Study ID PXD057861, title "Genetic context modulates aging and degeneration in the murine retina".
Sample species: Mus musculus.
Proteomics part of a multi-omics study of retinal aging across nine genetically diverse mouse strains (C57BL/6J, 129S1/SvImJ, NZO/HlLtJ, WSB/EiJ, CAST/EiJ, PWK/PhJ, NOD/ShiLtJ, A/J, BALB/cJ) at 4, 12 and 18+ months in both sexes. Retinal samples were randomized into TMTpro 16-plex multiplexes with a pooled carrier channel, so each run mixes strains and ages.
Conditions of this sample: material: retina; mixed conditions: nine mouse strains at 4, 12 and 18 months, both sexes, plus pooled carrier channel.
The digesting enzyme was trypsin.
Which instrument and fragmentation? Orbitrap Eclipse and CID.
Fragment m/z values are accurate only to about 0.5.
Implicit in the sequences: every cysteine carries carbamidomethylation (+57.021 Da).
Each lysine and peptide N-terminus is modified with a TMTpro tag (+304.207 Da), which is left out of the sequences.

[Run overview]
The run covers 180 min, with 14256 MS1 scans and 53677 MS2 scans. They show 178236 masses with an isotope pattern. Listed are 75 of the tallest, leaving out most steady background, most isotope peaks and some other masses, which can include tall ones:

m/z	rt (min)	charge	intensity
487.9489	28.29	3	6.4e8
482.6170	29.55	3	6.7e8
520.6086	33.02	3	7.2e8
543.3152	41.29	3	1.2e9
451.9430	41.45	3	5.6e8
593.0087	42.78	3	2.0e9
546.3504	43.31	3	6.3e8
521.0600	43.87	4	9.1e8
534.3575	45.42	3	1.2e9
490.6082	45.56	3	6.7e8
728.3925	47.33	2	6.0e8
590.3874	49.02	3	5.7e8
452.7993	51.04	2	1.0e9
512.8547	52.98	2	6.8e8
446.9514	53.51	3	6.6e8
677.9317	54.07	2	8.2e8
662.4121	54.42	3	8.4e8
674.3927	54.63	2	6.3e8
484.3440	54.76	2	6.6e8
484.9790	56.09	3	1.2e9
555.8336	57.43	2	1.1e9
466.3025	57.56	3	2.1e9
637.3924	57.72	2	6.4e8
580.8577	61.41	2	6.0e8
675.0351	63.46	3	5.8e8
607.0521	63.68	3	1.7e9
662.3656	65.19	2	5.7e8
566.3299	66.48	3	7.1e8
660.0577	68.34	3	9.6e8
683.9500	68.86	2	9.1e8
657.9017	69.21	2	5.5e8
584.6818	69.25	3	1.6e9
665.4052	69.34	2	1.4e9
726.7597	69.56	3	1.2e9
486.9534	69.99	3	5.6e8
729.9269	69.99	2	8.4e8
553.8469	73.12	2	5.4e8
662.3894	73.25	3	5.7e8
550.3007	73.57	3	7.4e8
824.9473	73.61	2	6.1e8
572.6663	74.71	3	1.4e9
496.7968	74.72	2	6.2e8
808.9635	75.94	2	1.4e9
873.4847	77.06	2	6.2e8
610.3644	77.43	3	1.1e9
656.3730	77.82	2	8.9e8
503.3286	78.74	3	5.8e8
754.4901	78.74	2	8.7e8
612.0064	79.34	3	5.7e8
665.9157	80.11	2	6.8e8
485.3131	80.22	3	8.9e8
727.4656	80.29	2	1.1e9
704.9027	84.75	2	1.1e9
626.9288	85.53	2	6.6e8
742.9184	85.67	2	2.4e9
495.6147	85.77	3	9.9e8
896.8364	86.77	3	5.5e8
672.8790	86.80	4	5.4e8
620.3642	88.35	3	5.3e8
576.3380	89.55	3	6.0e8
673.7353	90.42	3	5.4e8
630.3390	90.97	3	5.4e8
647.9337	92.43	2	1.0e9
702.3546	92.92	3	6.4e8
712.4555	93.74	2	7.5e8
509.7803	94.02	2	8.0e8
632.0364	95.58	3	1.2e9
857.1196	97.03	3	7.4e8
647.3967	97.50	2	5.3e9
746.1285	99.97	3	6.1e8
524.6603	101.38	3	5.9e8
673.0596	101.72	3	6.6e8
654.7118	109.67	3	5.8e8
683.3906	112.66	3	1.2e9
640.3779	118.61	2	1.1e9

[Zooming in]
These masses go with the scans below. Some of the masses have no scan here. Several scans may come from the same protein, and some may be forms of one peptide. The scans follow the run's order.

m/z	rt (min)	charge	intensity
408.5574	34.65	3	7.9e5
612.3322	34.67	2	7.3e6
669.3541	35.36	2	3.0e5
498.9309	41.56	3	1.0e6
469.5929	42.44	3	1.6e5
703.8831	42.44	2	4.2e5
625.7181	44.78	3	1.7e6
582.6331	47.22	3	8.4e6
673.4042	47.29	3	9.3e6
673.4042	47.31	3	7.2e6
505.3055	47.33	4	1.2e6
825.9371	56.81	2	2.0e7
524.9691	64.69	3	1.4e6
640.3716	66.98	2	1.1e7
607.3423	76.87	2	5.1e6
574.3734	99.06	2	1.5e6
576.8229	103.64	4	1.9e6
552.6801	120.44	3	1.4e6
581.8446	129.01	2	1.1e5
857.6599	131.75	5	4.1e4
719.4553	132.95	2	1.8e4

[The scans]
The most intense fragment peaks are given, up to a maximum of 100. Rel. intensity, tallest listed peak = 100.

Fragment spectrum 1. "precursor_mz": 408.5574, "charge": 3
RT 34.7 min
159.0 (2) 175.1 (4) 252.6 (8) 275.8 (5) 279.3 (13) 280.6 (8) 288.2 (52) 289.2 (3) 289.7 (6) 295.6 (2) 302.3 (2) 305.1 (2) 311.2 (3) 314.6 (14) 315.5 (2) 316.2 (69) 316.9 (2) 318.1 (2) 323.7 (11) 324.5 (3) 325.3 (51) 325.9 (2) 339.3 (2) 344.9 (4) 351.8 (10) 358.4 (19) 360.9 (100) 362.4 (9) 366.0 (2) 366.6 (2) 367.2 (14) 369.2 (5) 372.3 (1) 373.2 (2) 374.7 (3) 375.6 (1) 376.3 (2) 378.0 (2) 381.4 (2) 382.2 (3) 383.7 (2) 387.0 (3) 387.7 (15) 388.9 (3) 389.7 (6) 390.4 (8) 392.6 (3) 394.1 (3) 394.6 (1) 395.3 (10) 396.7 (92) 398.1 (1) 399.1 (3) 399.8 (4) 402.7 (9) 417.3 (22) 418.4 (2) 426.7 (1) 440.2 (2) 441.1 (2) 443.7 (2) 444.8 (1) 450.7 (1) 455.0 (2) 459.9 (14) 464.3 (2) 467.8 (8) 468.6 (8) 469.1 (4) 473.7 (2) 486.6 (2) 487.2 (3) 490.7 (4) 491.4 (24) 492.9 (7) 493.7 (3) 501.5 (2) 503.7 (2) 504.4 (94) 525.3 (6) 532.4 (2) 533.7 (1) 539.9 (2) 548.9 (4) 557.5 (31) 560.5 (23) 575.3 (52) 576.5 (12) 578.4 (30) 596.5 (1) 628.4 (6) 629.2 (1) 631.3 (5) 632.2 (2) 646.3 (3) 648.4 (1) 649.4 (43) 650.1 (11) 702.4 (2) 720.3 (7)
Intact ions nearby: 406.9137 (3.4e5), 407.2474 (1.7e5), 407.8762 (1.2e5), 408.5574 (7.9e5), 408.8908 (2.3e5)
Marked peaks: y4++ = 252.6; y5-H2O++ = 279.3; y2 = 288.2; b4-H2O++ = 316.2; y6++ = 323.7; b4++ = 325.3; b5-H2O++ = 351.8; y7-H2O++ = 358.4; b5++ = 360.9; b1 = 362.4; y7++ = 367.2; b6-H2O++ = 395.3; p-H2O+++ = 402.7; y3 = 417.3; y3 M+1 = 418.4; b7-H2O++ = 459.9; b2 = 491.4; y4 = 504.4; y5 = 575.3; y5 M+1 = 576.5; b3 = 578.4; y6 = 646.3; b4 = 649.4; b5 = 720.3
Top hit: GESAASEIR
ID confidence: very high, 99%

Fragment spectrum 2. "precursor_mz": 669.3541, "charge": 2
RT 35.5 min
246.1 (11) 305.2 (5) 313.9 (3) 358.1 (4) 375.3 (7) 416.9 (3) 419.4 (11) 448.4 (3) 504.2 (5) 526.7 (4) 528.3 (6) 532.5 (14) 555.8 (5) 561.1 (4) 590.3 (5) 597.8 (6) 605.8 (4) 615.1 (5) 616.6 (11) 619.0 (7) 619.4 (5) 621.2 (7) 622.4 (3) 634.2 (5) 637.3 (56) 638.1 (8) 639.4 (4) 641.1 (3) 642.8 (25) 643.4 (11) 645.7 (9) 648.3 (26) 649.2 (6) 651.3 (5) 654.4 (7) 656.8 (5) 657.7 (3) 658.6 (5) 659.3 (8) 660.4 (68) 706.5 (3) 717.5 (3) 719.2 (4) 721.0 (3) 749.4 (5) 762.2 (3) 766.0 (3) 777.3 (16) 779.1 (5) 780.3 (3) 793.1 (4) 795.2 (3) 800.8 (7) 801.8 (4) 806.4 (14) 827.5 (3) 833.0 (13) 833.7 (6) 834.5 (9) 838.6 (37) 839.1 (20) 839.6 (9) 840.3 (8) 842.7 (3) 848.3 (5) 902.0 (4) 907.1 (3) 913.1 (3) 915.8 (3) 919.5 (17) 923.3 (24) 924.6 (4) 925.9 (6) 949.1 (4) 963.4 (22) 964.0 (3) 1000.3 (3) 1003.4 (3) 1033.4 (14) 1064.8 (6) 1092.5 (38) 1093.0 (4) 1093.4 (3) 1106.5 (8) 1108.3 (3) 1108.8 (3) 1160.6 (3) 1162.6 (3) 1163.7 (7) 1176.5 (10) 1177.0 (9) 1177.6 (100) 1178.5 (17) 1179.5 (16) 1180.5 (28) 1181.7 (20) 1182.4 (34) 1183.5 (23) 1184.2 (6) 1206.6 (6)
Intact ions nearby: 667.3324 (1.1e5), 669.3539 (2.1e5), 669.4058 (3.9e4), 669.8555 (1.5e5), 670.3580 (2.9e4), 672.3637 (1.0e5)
Marked peaks: y2 = 246.1; y3 = 375.3; b1 = 419.4; b2 = 532.5; b3 = 619.4; p-H2O++ = 660.4; b4 = 706.5; b5 = 777.3; y8 = 806.4; b6 = 834.5; y9 = 919.5; b7 = 963.4; b8 = 1092.5
Top hit: NLSSAGEEAR
ID confidence: very high, 99%

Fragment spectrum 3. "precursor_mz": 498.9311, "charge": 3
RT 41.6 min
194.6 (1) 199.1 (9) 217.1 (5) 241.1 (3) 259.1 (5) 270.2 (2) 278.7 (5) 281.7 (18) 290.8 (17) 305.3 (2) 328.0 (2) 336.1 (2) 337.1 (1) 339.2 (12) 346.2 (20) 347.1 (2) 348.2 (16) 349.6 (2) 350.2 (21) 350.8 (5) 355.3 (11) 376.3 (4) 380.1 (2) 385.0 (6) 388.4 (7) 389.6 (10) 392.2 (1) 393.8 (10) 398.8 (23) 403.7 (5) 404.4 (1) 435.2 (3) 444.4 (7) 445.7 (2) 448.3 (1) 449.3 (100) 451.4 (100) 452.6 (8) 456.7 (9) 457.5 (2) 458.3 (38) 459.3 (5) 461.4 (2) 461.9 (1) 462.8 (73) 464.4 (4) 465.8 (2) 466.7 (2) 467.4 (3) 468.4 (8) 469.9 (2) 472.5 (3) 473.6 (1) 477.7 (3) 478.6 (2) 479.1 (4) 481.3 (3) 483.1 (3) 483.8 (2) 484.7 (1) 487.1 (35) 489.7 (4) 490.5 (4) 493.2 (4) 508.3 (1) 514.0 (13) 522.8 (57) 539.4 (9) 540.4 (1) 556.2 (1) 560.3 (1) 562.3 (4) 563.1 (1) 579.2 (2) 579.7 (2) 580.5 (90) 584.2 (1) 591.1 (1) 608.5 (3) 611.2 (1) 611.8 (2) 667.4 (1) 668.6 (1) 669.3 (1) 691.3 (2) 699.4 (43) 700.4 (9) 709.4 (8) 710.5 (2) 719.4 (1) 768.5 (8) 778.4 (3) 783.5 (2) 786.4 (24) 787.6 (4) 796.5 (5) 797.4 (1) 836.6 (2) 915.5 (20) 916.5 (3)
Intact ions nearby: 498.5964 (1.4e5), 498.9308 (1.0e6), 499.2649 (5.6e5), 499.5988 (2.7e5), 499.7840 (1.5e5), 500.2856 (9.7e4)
Marked peaks: y2++ = 290.8; a1 = 348.2; y3++ = 355.3; b1 = 376.3; b4++ = 393.8; y4++ = 398.8; b5-H2O++ = 449.3; y1 = 451.4; b5++ = 458.3; b6-H2O++ = 514.0; b6++ = 522.8; b2 = 539.4; b2 M+1 = 540.4; y2 = 580.5; b3 = 699.4; b3 M+1 = 700.4; y3 = 709.4; y3 M+1 = 710.5; b4 = 786.4; b4 M+1 = 787.6; y4 = 796.5; y4 M+1 = 797.4; b5 = 915.5; b5 M+1 = 916.5
Top hit: AYCSEEK
ID confidence: very high, 99%

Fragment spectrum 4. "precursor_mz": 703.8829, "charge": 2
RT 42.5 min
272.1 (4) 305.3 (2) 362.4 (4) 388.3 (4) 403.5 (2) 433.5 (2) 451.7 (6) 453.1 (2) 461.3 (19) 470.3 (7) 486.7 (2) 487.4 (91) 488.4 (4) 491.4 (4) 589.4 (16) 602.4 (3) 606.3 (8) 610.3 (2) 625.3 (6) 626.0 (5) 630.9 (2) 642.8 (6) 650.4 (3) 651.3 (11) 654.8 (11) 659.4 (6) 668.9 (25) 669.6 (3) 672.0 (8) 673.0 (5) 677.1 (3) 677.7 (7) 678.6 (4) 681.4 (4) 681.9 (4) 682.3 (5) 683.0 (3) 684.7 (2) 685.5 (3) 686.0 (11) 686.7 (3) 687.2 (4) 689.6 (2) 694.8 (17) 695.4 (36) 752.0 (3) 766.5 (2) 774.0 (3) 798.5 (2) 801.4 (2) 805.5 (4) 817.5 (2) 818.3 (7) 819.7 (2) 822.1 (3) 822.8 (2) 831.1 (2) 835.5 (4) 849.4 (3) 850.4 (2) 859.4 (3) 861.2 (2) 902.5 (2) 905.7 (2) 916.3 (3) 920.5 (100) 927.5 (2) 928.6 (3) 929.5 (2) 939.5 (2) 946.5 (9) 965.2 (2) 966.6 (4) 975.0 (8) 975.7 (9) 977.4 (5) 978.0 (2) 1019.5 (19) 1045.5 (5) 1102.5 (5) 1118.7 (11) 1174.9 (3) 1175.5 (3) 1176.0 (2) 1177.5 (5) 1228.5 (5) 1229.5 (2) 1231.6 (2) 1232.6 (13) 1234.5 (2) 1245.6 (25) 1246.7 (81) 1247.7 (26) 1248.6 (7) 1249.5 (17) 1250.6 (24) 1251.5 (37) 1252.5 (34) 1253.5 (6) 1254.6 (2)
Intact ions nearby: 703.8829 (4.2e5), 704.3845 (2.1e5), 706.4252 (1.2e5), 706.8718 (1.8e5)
Marked peaks: b1 = 362.4; y3 = 388.3; a2 = 433.5; b2 = 461.3; y4-NH3 = 470.3; y4 = 487.4; y4 M+1 = 488.4; b3 = 589.4; y5 = 602.4; y6-H2O = 685.5; p-H2O++ = 694.8; y7-NH3 = 801.4; b5 = 805.5; b6-H2O = 902.5; b6 = 920.5; y8-H2O = 928.6; y8 = 946.5; b7 = 1019.5; y9 = 1045.5; b8 = 1118.7; b9 = 1232.6
Top hit: GVQDTDVVNR
ID confidence: very high, 99%

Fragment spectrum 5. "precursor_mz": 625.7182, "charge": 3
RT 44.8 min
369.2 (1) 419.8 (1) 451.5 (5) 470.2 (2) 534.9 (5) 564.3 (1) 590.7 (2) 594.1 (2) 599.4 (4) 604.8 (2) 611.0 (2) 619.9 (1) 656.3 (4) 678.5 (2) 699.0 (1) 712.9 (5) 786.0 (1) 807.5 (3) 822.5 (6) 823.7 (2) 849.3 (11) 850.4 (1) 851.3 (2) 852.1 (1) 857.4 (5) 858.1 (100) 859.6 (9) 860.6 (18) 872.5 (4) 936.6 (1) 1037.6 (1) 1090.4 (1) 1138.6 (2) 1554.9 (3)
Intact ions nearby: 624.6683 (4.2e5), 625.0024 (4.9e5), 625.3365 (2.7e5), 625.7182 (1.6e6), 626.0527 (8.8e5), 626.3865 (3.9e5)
Marked peaks: y1 = 451.5; b3++ = 470.2; b4++ = 534.9; b5++ = 599.4; b6++ = 656.3; y3 = 678.5; b7++ = 712.9; y4 = 807.5; y5 = 936.6; y6 = 1037.6; y7 = 1138.6
Top hit: KTTEENIK
ID confidence: high, 90%

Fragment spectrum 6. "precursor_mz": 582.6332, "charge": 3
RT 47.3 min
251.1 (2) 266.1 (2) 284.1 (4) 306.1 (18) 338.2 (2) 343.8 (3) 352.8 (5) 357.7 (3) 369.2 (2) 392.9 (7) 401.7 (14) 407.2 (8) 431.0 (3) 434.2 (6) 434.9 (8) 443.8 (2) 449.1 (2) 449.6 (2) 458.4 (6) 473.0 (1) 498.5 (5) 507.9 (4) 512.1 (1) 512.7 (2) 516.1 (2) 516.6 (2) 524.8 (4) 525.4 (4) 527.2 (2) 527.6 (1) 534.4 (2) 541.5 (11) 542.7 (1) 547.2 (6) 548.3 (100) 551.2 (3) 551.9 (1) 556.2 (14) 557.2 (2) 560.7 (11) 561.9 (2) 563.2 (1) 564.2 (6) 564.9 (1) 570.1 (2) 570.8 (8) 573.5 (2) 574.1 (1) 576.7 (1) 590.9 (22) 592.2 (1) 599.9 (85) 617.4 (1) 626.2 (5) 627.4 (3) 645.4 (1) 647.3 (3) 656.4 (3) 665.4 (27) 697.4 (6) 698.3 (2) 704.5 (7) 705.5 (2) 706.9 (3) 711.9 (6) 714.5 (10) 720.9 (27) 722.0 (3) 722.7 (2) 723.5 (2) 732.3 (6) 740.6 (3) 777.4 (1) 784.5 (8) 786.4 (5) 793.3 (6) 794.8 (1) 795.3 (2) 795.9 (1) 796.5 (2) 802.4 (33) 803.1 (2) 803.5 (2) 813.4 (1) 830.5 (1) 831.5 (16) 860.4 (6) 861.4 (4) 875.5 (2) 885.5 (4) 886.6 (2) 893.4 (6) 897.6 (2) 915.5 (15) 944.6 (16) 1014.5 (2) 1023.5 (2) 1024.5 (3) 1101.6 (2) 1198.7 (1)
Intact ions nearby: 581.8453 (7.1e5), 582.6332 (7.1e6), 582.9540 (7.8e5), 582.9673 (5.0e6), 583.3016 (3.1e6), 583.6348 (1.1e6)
Marked peaks: y2 = 306.1; y6++ = 401.7; y7++ = 458.4; y8++ = 507.9; b7++ = 541.5; y4-NH3 = 547.2; b2 = 548.3; y9++ = 551.2; y4 = 564.2; y10-H2O++ = 590.9; y10++ = 599.9; b9++ = 656.4; y5 = 665.4; b4-H2O = 714.5; b10++ = 720.9; b11++ = 786.4; y6 = 802.4; b5 = 831.5; y7 = 915.5; b6 = 944.6; y8 = 1014.5
Top hit: QDPSVLHTEEMR
ID confidence: very high, 99%

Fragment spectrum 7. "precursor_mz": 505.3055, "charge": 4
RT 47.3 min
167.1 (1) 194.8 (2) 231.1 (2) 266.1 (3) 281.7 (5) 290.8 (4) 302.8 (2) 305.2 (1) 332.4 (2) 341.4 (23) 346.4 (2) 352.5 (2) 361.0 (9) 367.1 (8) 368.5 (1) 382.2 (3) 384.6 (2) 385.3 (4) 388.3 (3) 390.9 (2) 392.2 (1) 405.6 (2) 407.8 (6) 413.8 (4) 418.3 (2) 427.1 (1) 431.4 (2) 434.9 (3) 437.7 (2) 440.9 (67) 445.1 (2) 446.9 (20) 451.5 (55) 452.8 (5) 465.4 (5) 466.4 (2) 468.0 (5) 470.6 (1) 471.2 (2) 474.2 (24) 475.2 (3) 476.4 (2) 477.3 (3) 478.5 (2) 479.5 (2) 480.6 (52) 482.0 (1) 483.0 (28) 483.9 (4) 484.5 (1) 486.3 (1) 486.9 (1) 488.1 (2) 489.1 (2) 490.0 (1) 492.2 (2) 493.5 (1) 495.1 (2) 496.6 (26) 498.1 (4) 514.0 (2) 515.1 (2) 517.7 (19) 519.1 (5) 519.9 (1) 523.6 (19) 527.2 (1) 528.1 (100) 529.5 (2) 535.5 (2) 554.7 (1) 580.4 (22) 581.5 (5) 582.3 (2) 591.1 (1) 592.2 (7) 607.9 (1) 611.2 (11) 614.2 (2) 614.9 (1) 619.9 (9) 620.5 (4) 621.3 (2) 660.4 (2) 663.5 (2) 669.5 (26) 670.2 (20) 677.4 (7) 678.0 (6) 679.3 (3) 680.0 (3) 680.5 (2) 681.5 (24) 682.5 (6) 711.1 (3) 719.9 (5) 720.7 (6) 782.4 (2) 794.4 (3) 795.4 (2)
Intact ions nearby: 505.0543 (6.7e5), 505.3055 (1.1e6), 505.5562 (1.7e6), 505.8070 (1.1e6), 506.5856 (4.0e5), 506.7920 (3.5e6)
Marked peaks: y3++ = 341.4; y1 = 451.5; y6++ = 483.0; b4++ = 528.1; y2 = 580.4; y2 M+1 = 581.5; b6-H2O++ = 611.2; b6++ = 619.9; y3-H2O = 663.5; b7++ = 669.5; y3 = 681.5; y3 M+1 = 682.5
Top hit: TESKPSVTEK
ID confidence: high, 95%

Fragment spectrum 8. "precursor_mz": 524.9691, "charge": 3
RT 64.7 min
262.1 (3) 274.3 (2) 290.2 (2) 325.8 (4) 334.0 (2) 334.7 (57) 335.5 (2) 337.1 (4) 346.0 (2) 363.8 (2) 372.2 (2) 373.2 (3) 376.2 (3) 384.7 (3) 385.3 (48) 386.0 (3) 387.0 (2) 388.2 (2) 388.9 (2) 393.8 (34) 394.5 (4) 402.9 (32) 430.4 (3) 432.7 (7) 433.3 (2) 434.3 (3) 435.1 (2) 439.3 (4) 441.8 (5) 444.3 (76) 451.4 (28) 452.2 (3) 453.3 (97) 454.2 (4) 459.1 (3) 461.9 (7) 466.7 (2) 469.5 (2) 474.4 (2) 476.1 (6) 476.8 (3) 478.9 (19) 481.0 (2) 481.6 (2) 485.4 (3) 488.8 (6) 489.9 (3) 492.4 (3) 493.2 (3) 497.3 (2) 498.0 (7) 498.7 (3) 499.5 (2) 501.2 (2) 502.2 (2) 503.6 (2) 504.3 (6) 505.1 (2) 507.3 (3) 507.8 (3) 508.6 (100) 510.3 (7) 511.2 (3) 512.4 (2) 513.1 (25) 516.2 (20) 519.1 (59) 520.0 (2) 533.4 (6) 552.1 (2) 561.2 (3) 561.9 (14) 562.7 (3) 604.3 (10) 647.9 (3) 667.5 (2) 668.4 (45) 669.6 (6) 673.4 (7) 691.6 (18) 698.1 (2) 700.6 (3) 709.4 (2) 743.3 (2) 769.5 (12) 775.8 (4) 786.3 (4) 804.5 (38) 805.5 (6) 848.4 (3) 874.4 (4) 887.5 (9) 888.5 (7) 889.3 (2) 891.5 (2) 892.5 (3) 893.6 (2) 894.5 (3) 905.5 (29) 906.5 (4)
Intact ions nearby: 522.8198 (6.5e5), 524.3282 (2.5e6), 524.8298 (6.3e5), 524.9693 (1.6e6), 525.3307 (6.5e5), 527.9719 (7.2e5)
Marked peaks: y3++ = 334.7; y4++ = 385.3; b5-H2O++ = 393.8; b5++ = 402.9; b6-H2O++ = 444.3; y1 = 451.4; y1 M+1 = 452.2; b6++ = 453.3; y2 = 508.6; p-H2O+++ = 519.1; b8++ = 561.9; b3 = 604.3; y3 = 668.4; y3 M+1 = 669.6; b4 = 691.6; y4 = 769.5; b5 = 804.5; b5 M+1 = 805.5; b6-H2O = 887.5; b6 = 905.5; b6 M+1 = 906.5
Top hit: AVESLTCGK
ID confidence: very high, 99%

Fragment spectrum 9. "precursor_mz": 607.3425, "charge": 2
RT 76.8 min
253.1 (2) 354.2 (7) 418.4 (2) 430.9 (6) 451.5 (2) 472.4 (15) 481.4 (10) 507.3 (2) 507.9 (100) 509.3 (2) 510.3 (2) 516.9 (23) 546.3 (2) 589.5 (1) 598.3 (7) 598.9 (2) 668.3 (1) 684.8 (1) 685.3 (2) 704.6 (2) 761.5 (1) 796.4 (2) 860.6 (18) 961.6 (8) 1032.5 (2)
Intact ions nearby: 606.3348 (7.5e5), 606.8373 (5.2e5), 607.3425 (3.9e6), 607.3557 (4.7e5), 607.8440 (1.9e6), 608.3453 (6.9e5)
Marked peaks: y2 = 253.1; y3 = 354.2; b1 = 418.4; p-H2O++ = 598.3; b4 = 704.6; b5 = 761.5; y8 = 796.4; b6 = 860.6; b7 = 961.6; b8 = 1032.5
Top hit: LQGTGVTAY
ID confidence: very high, 99%

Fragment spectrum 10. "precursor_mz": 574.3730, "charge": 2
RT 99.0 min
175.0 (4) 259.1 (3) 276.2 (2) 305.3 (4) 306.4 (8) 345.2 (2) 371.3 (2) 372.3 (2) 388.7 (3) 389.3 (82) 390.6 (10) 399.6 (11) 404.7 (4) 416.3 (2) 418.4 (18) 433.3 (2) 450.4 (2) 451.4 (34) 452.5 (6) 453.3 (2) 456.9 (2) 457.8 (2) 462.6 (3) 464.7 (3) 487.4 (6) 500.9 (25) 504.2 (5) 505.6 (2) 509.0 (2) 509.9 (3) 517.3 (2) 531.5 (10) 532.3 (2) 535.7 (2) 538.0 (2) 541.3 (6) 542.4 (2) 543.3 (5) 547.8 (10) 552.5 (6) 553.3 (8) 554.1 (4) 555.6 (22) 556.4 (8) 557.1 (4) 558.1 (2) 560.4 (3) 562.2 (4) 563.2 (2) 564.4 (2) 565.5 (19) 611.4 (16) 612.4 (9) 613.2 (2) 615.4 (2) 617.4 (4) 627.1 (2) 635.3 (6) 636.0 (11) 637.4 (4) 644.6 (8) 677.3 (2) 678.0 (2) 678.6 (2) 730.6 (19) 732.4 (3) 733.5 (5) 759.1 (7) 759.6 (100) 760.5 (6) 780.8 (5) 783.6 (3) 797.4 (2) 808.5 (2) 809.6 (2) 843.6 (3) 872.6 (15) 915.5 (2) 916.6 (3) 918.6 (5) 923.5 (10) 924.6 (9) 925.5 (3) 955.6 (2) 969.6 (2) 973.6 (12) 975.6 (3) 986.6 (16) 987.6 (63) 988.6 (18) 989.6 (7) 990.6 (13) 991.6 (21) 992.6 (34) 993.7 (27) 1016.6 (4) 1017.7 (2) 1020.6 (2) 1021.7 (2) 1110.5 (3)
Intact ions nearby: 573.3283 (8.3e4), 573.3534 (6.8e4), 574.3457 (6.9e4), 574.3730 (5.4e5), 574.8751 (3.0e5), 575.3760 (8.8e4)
Marked peaks: y2 = 276.2; y3 = 389.3; b1 = 418.4; y4 = 504.2; b2 = 531.5; b2 M+1 = 532.3; p-H2O++ = 565.5; y5 = 617.4; b3 = 644.6; y6 = 730.6; b4 = 759.6; b4 M+1 = 760.5; b5 = 872.6; b6-H2O = 955.6; b6 = 973.6
Top hit: ILIDLTR
ID confidence: very high, 98%

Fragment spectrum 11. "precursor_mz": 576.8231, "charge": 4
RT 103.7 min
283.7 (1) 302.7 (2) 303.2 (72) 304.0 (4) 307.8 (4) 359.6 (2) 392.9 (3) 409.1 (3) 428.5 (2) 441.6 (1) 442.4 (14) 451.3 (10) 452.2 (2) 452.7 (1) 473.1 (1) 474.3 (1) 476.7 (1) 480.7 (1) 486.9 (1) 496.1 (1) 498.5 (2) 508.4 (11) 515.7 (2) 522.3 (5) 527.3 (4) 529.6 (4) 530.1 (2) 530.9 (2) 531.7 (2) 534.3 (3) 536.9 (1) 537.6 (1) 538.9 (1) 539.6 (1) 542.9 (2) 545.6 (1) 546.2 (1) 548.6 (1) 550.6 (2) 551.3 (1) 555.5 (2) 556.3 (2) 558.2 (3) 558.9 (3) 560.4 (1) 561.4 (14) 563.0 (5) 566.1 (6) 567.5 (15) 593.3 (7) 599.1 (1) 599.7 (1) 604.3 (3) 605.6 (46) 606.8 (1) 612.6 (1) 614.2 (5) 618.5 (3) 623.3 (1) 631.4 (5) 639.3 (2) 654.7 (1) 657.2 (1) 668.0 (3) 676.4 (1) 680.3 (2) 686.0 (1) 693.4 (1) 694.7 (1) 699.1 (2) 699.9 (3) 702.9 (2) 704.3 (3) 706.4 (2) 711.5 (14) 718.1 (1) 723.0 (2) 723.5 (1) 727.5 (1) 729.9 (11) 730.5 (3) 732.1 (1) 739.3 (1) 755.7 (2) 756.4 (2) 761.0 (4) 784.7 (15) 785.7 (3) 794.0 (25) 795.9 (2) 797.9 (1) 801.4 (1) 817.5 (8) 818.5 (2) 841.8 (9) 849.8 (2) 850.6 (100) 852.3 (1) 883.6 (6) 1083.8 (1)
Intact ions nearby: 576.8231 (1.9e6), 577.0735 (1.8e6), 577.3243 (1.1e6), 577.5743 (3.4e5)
Marked peaks: y3++ = 303.2; b6++ = 442.4; y1 = 451.3; y1 M+1 = 452.2; y2 = 508.4; y3 = 605.6; y9++ = 631.4; y10++ = 711.5; b11++ = 729.9; y11++ = 761.0; b12++ = 794.0; b13-H2O++ = 841.8; b13++ = 850.6; b6 = 883.6
Top hit: FFAGGVCTTNVQIPGK
ID confidence: very high, 99%

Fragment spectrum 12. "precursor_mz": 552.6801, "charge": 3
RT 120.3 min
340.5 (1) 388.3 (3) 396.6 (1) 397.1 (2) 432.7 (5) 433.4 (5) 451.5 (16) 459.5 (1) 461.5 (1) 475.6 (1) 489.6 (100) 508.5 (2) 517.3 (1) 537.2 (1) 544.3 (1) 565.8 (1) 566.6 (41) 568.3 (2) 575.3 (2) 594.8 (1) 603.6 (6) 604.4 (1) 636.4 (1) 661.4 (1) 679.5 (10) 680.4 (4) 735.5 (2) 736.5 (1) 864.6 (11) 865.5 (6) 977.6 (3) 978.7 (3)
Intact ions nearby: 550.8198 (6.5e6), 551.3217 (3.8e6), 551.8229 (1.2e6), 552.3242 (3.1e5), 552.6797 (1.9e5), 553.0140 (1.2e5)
Marked peaks: y4++ = 397.1; b5++ = 432.7; y1 = 451.5; b6++ = 489.6; y2 = 566.6; b8++ = 603.6; y3 = 679.5; y3 M+1 = 680.4; b5 = 864.6; b5 M+1 = 865.5; b6 = 977.6
Top hit: IFAVEILDK
ID confidence: very high, 99%

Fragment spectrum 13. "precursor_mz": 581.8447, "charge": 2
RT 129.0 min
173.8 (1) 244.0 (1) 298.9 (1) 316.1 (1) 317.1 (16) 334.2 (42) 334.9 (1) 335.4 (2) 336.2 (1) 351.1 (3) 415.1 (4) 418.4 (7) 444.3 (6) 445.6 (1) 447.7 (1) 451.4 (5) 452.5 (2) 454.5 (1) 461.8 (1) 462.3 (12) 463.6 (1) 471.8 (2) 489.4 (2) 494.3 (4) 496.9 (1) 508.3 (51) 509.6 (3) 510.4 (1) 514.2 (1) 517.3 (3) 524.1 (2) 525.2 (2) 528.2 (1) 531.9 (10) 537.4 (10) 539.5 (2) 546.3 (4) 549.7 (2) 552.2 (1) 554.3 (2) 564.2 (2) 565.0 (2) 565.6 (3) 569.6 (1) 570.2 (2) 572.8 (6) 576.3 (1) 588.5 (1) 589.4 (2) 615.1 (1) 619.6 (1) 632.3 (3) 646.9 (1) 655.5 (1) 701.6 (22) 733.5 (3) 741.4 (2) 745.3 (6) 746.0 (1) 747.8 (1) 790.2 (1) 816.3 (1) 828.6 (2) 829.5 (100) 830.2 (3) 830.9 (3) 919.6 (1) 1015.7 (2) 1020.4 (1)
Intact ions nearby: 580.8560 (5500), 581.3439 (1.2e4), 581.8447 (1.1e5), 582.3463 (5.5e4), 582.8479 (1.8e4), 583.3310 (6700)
Marked peaks: y2-NH3 = 317.1; y2 = 334.2; b1 = 418.4; y3-H2O = 444.3; y3 = 462.3; y5 = 632.3; b4 = 701.6; y6 = 745.3; b5 = 829.5; b6 = 1015.7
Top hit: LLGIQWE
ID confidence: very high, 99%

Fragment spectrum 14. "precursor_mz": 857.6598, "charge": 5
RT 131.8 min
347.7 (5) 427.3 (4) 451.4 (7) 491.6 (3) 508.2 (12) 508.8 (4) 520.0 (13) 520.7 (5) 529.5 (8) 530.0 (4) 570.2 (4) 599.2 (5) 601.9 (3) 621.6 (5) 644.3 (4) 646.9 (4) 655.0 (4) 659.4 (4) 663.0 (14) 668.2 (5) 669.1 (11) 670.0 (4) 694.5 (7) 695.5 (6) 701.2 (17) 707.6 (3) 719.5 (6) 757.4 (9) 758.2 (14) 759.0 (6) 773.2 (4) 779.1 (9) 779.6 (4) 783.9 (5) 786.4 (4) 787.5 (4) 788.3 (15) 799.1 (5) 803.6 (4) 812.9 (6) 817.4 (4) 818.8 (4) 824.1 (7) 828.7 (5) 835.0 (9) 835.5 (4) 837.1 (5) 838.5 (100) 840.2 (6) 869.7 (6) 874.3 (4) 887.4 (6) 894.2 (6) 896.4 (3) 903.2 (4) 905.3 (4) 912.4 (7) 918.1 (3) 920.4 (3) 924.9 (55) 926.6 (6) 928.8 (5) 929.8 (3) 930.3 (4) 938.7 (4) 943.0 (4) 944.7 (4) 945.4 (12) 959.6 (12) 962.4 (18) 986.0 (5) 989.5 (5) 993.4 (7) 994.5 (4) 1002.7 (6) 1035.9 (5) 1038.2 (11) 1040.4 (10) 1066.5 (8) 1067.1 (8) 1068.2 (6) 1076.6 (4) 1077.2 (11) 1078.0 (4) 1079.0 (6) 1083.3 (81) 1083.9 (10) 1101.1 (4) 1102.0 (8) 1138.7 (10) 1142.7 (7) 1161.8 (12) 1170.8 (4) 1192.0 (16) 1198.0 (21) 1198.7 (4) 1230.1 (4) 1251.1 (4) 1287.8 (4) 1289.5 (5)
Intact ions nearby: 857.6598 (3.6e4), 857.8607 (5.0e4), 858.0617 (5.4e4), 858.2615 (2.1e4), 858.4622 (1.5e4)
Marked peaks: y2 = 508.2; b4 = 701.2; b11++ = 757.4; p-H3PO4^5 = 838.5; y16+++ = 924.9; y17+++ = 962.4; y6 or y19+++ = 1038.2; b7-NH3 = 1040.4; b14++ = 1067.1; b21+++ = 1083.3; b15-H3PO4++ = 1101.1
Top hit: LLGLNELDDLLGKES[Phospho]PSKDSEPSCWGK
ID confidence: high, 85%
Competing matches: LLGLNELDDLLGKESPSKDS[Phospho]EPSCWGK - very low, 5%
These differ only in where the modification sits.

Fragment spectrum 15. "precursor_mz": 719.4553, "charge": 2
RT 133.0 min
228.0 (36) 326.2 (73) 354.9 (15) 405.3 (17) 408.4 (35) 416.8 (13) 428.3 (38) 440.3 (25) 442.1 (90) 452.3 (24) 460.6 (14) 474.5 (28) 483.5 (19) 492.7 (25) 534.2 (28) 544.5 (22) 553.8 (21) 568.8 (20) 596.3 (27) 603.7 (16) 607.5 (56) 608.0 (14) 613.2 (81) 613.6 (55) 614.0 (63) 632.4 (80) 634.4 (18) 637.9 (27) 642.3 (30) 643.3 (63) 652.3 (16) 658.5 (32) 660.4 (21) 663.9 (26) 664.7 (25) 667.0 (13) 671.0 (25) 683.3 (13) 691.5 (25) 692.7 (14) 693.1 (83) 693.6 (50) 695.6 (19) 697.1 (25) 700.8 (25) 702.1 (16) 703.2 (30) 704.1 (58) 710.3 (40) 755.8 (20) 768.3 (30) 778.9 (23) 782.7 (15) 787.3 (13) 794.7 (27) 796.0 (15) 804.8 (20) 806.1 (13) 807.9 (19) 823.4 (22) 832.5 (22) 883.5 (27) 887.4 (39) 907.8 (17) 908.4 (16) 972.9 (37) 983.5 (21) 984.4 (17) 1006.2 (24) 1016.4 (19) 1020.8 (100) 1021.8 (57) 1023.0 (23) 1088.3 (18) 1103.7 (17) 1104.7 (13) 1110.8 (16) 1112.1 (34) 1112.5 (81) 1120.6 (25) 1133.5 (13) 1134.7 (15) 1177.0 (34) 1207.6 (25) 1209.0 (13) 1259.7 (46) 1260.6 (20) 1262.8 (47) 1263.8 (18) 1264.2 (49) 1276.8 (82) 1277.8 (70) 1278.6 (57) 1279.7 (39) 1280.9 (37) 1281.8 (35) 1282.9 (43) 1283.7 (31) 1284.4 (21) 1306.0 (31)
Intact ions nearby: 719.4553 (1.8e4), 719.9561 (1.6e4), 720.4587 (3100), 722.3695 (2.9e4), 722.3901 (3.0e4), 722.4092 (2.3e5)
Marked peaks: b3 = 632.4; y5 = 643.3; p-H2O++ = 710.3; y7 = 907.8; y8 = 1020.8; b7 = 1134.7
Top hit: LLTYLLLER
ID confidence: high, 90%

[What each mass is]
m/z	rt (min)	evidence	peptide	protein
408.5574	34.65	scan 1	GESAASEIR	Rdh12
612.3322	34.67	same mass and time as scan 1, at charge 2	GESAASEIR	Rdh12
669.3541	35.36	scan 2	NLSSAGEEAR	Pkp4
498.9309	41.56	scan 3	AYCSEEK	Map1b
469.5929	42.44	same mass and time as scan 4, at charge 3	GVQDTDVVNR	Hkdc1
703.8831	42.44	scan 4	GVQDTDVVNR	Hkdc1
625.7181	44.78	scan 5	KTTEENIK	St13
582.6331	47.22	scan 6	QDPSVLHTEEMR	St13
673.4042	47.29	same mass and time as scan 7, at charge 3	TESKPSVTEK	Map1b
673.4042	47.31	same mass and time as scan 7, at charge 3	TESKPSVTEK	Map1b
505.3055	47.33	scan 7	TESKPSVTEK	Map1b
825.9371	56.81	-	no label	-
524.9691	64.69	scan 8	AVESLTCGK	Tdrd7
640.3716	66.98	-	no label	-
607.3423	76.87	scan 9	LQGTGVTAY	Rdh12
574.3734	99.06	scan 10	ILIDLTR	Hkdc1
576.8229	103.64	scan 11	FFAGGVCTTNVQIPGK	Rdh12
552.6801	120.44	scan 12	IFAVEILDK	Tdrd7
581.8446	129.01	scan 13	LLGIQWE	Rdh12
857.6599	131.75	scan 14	LLGLNELDDLLGKES[Phospho]PSKDSEPSCWGK (site uncertain)	Pkp4
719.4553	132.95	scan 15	LLTYLLLER	Rdh12

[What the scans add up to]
- Scans 1, 9, 11, 13 and 15: 5 peptides of Retinol dehydrogenase 12 (Rdh12, Q8BYK4). These scans cover residues 25-40, 76-84, 153-161, 218-226 and 310-316 of its 316 residues.
- Scans 2 and 14: 2 peptides of Plakophilin-4 (Pkp4, Q68FH0). These scans cover residues 698-707 and 761-787 of its 1190 residues.
- Scans 3 and 7: 2 peptides of Microtubule-associated protein 1B (Map1b, P14873). These scans cover residues 596-605 and 1222-1228 of its 2464 residues.
- Scans 4 and 10: 2 peptides of Hexokinase HKDC1 (Hkdc1, Q91W97). These scans cover residues 179-188 and 754-760 of its 915 residues.
- Scans 5 and 6: 2 peptides of Hsc70-interacting protein (St13, Q99L47). These scans cover residues 18-29 and 62-69 of its 371 residues.
- Scans 8 and 12: 2 peptides of Tudor domain-containing protein 7 (Tdrd7, Q8K1H1). These scans cover residues 582-599 of its 1086 residues.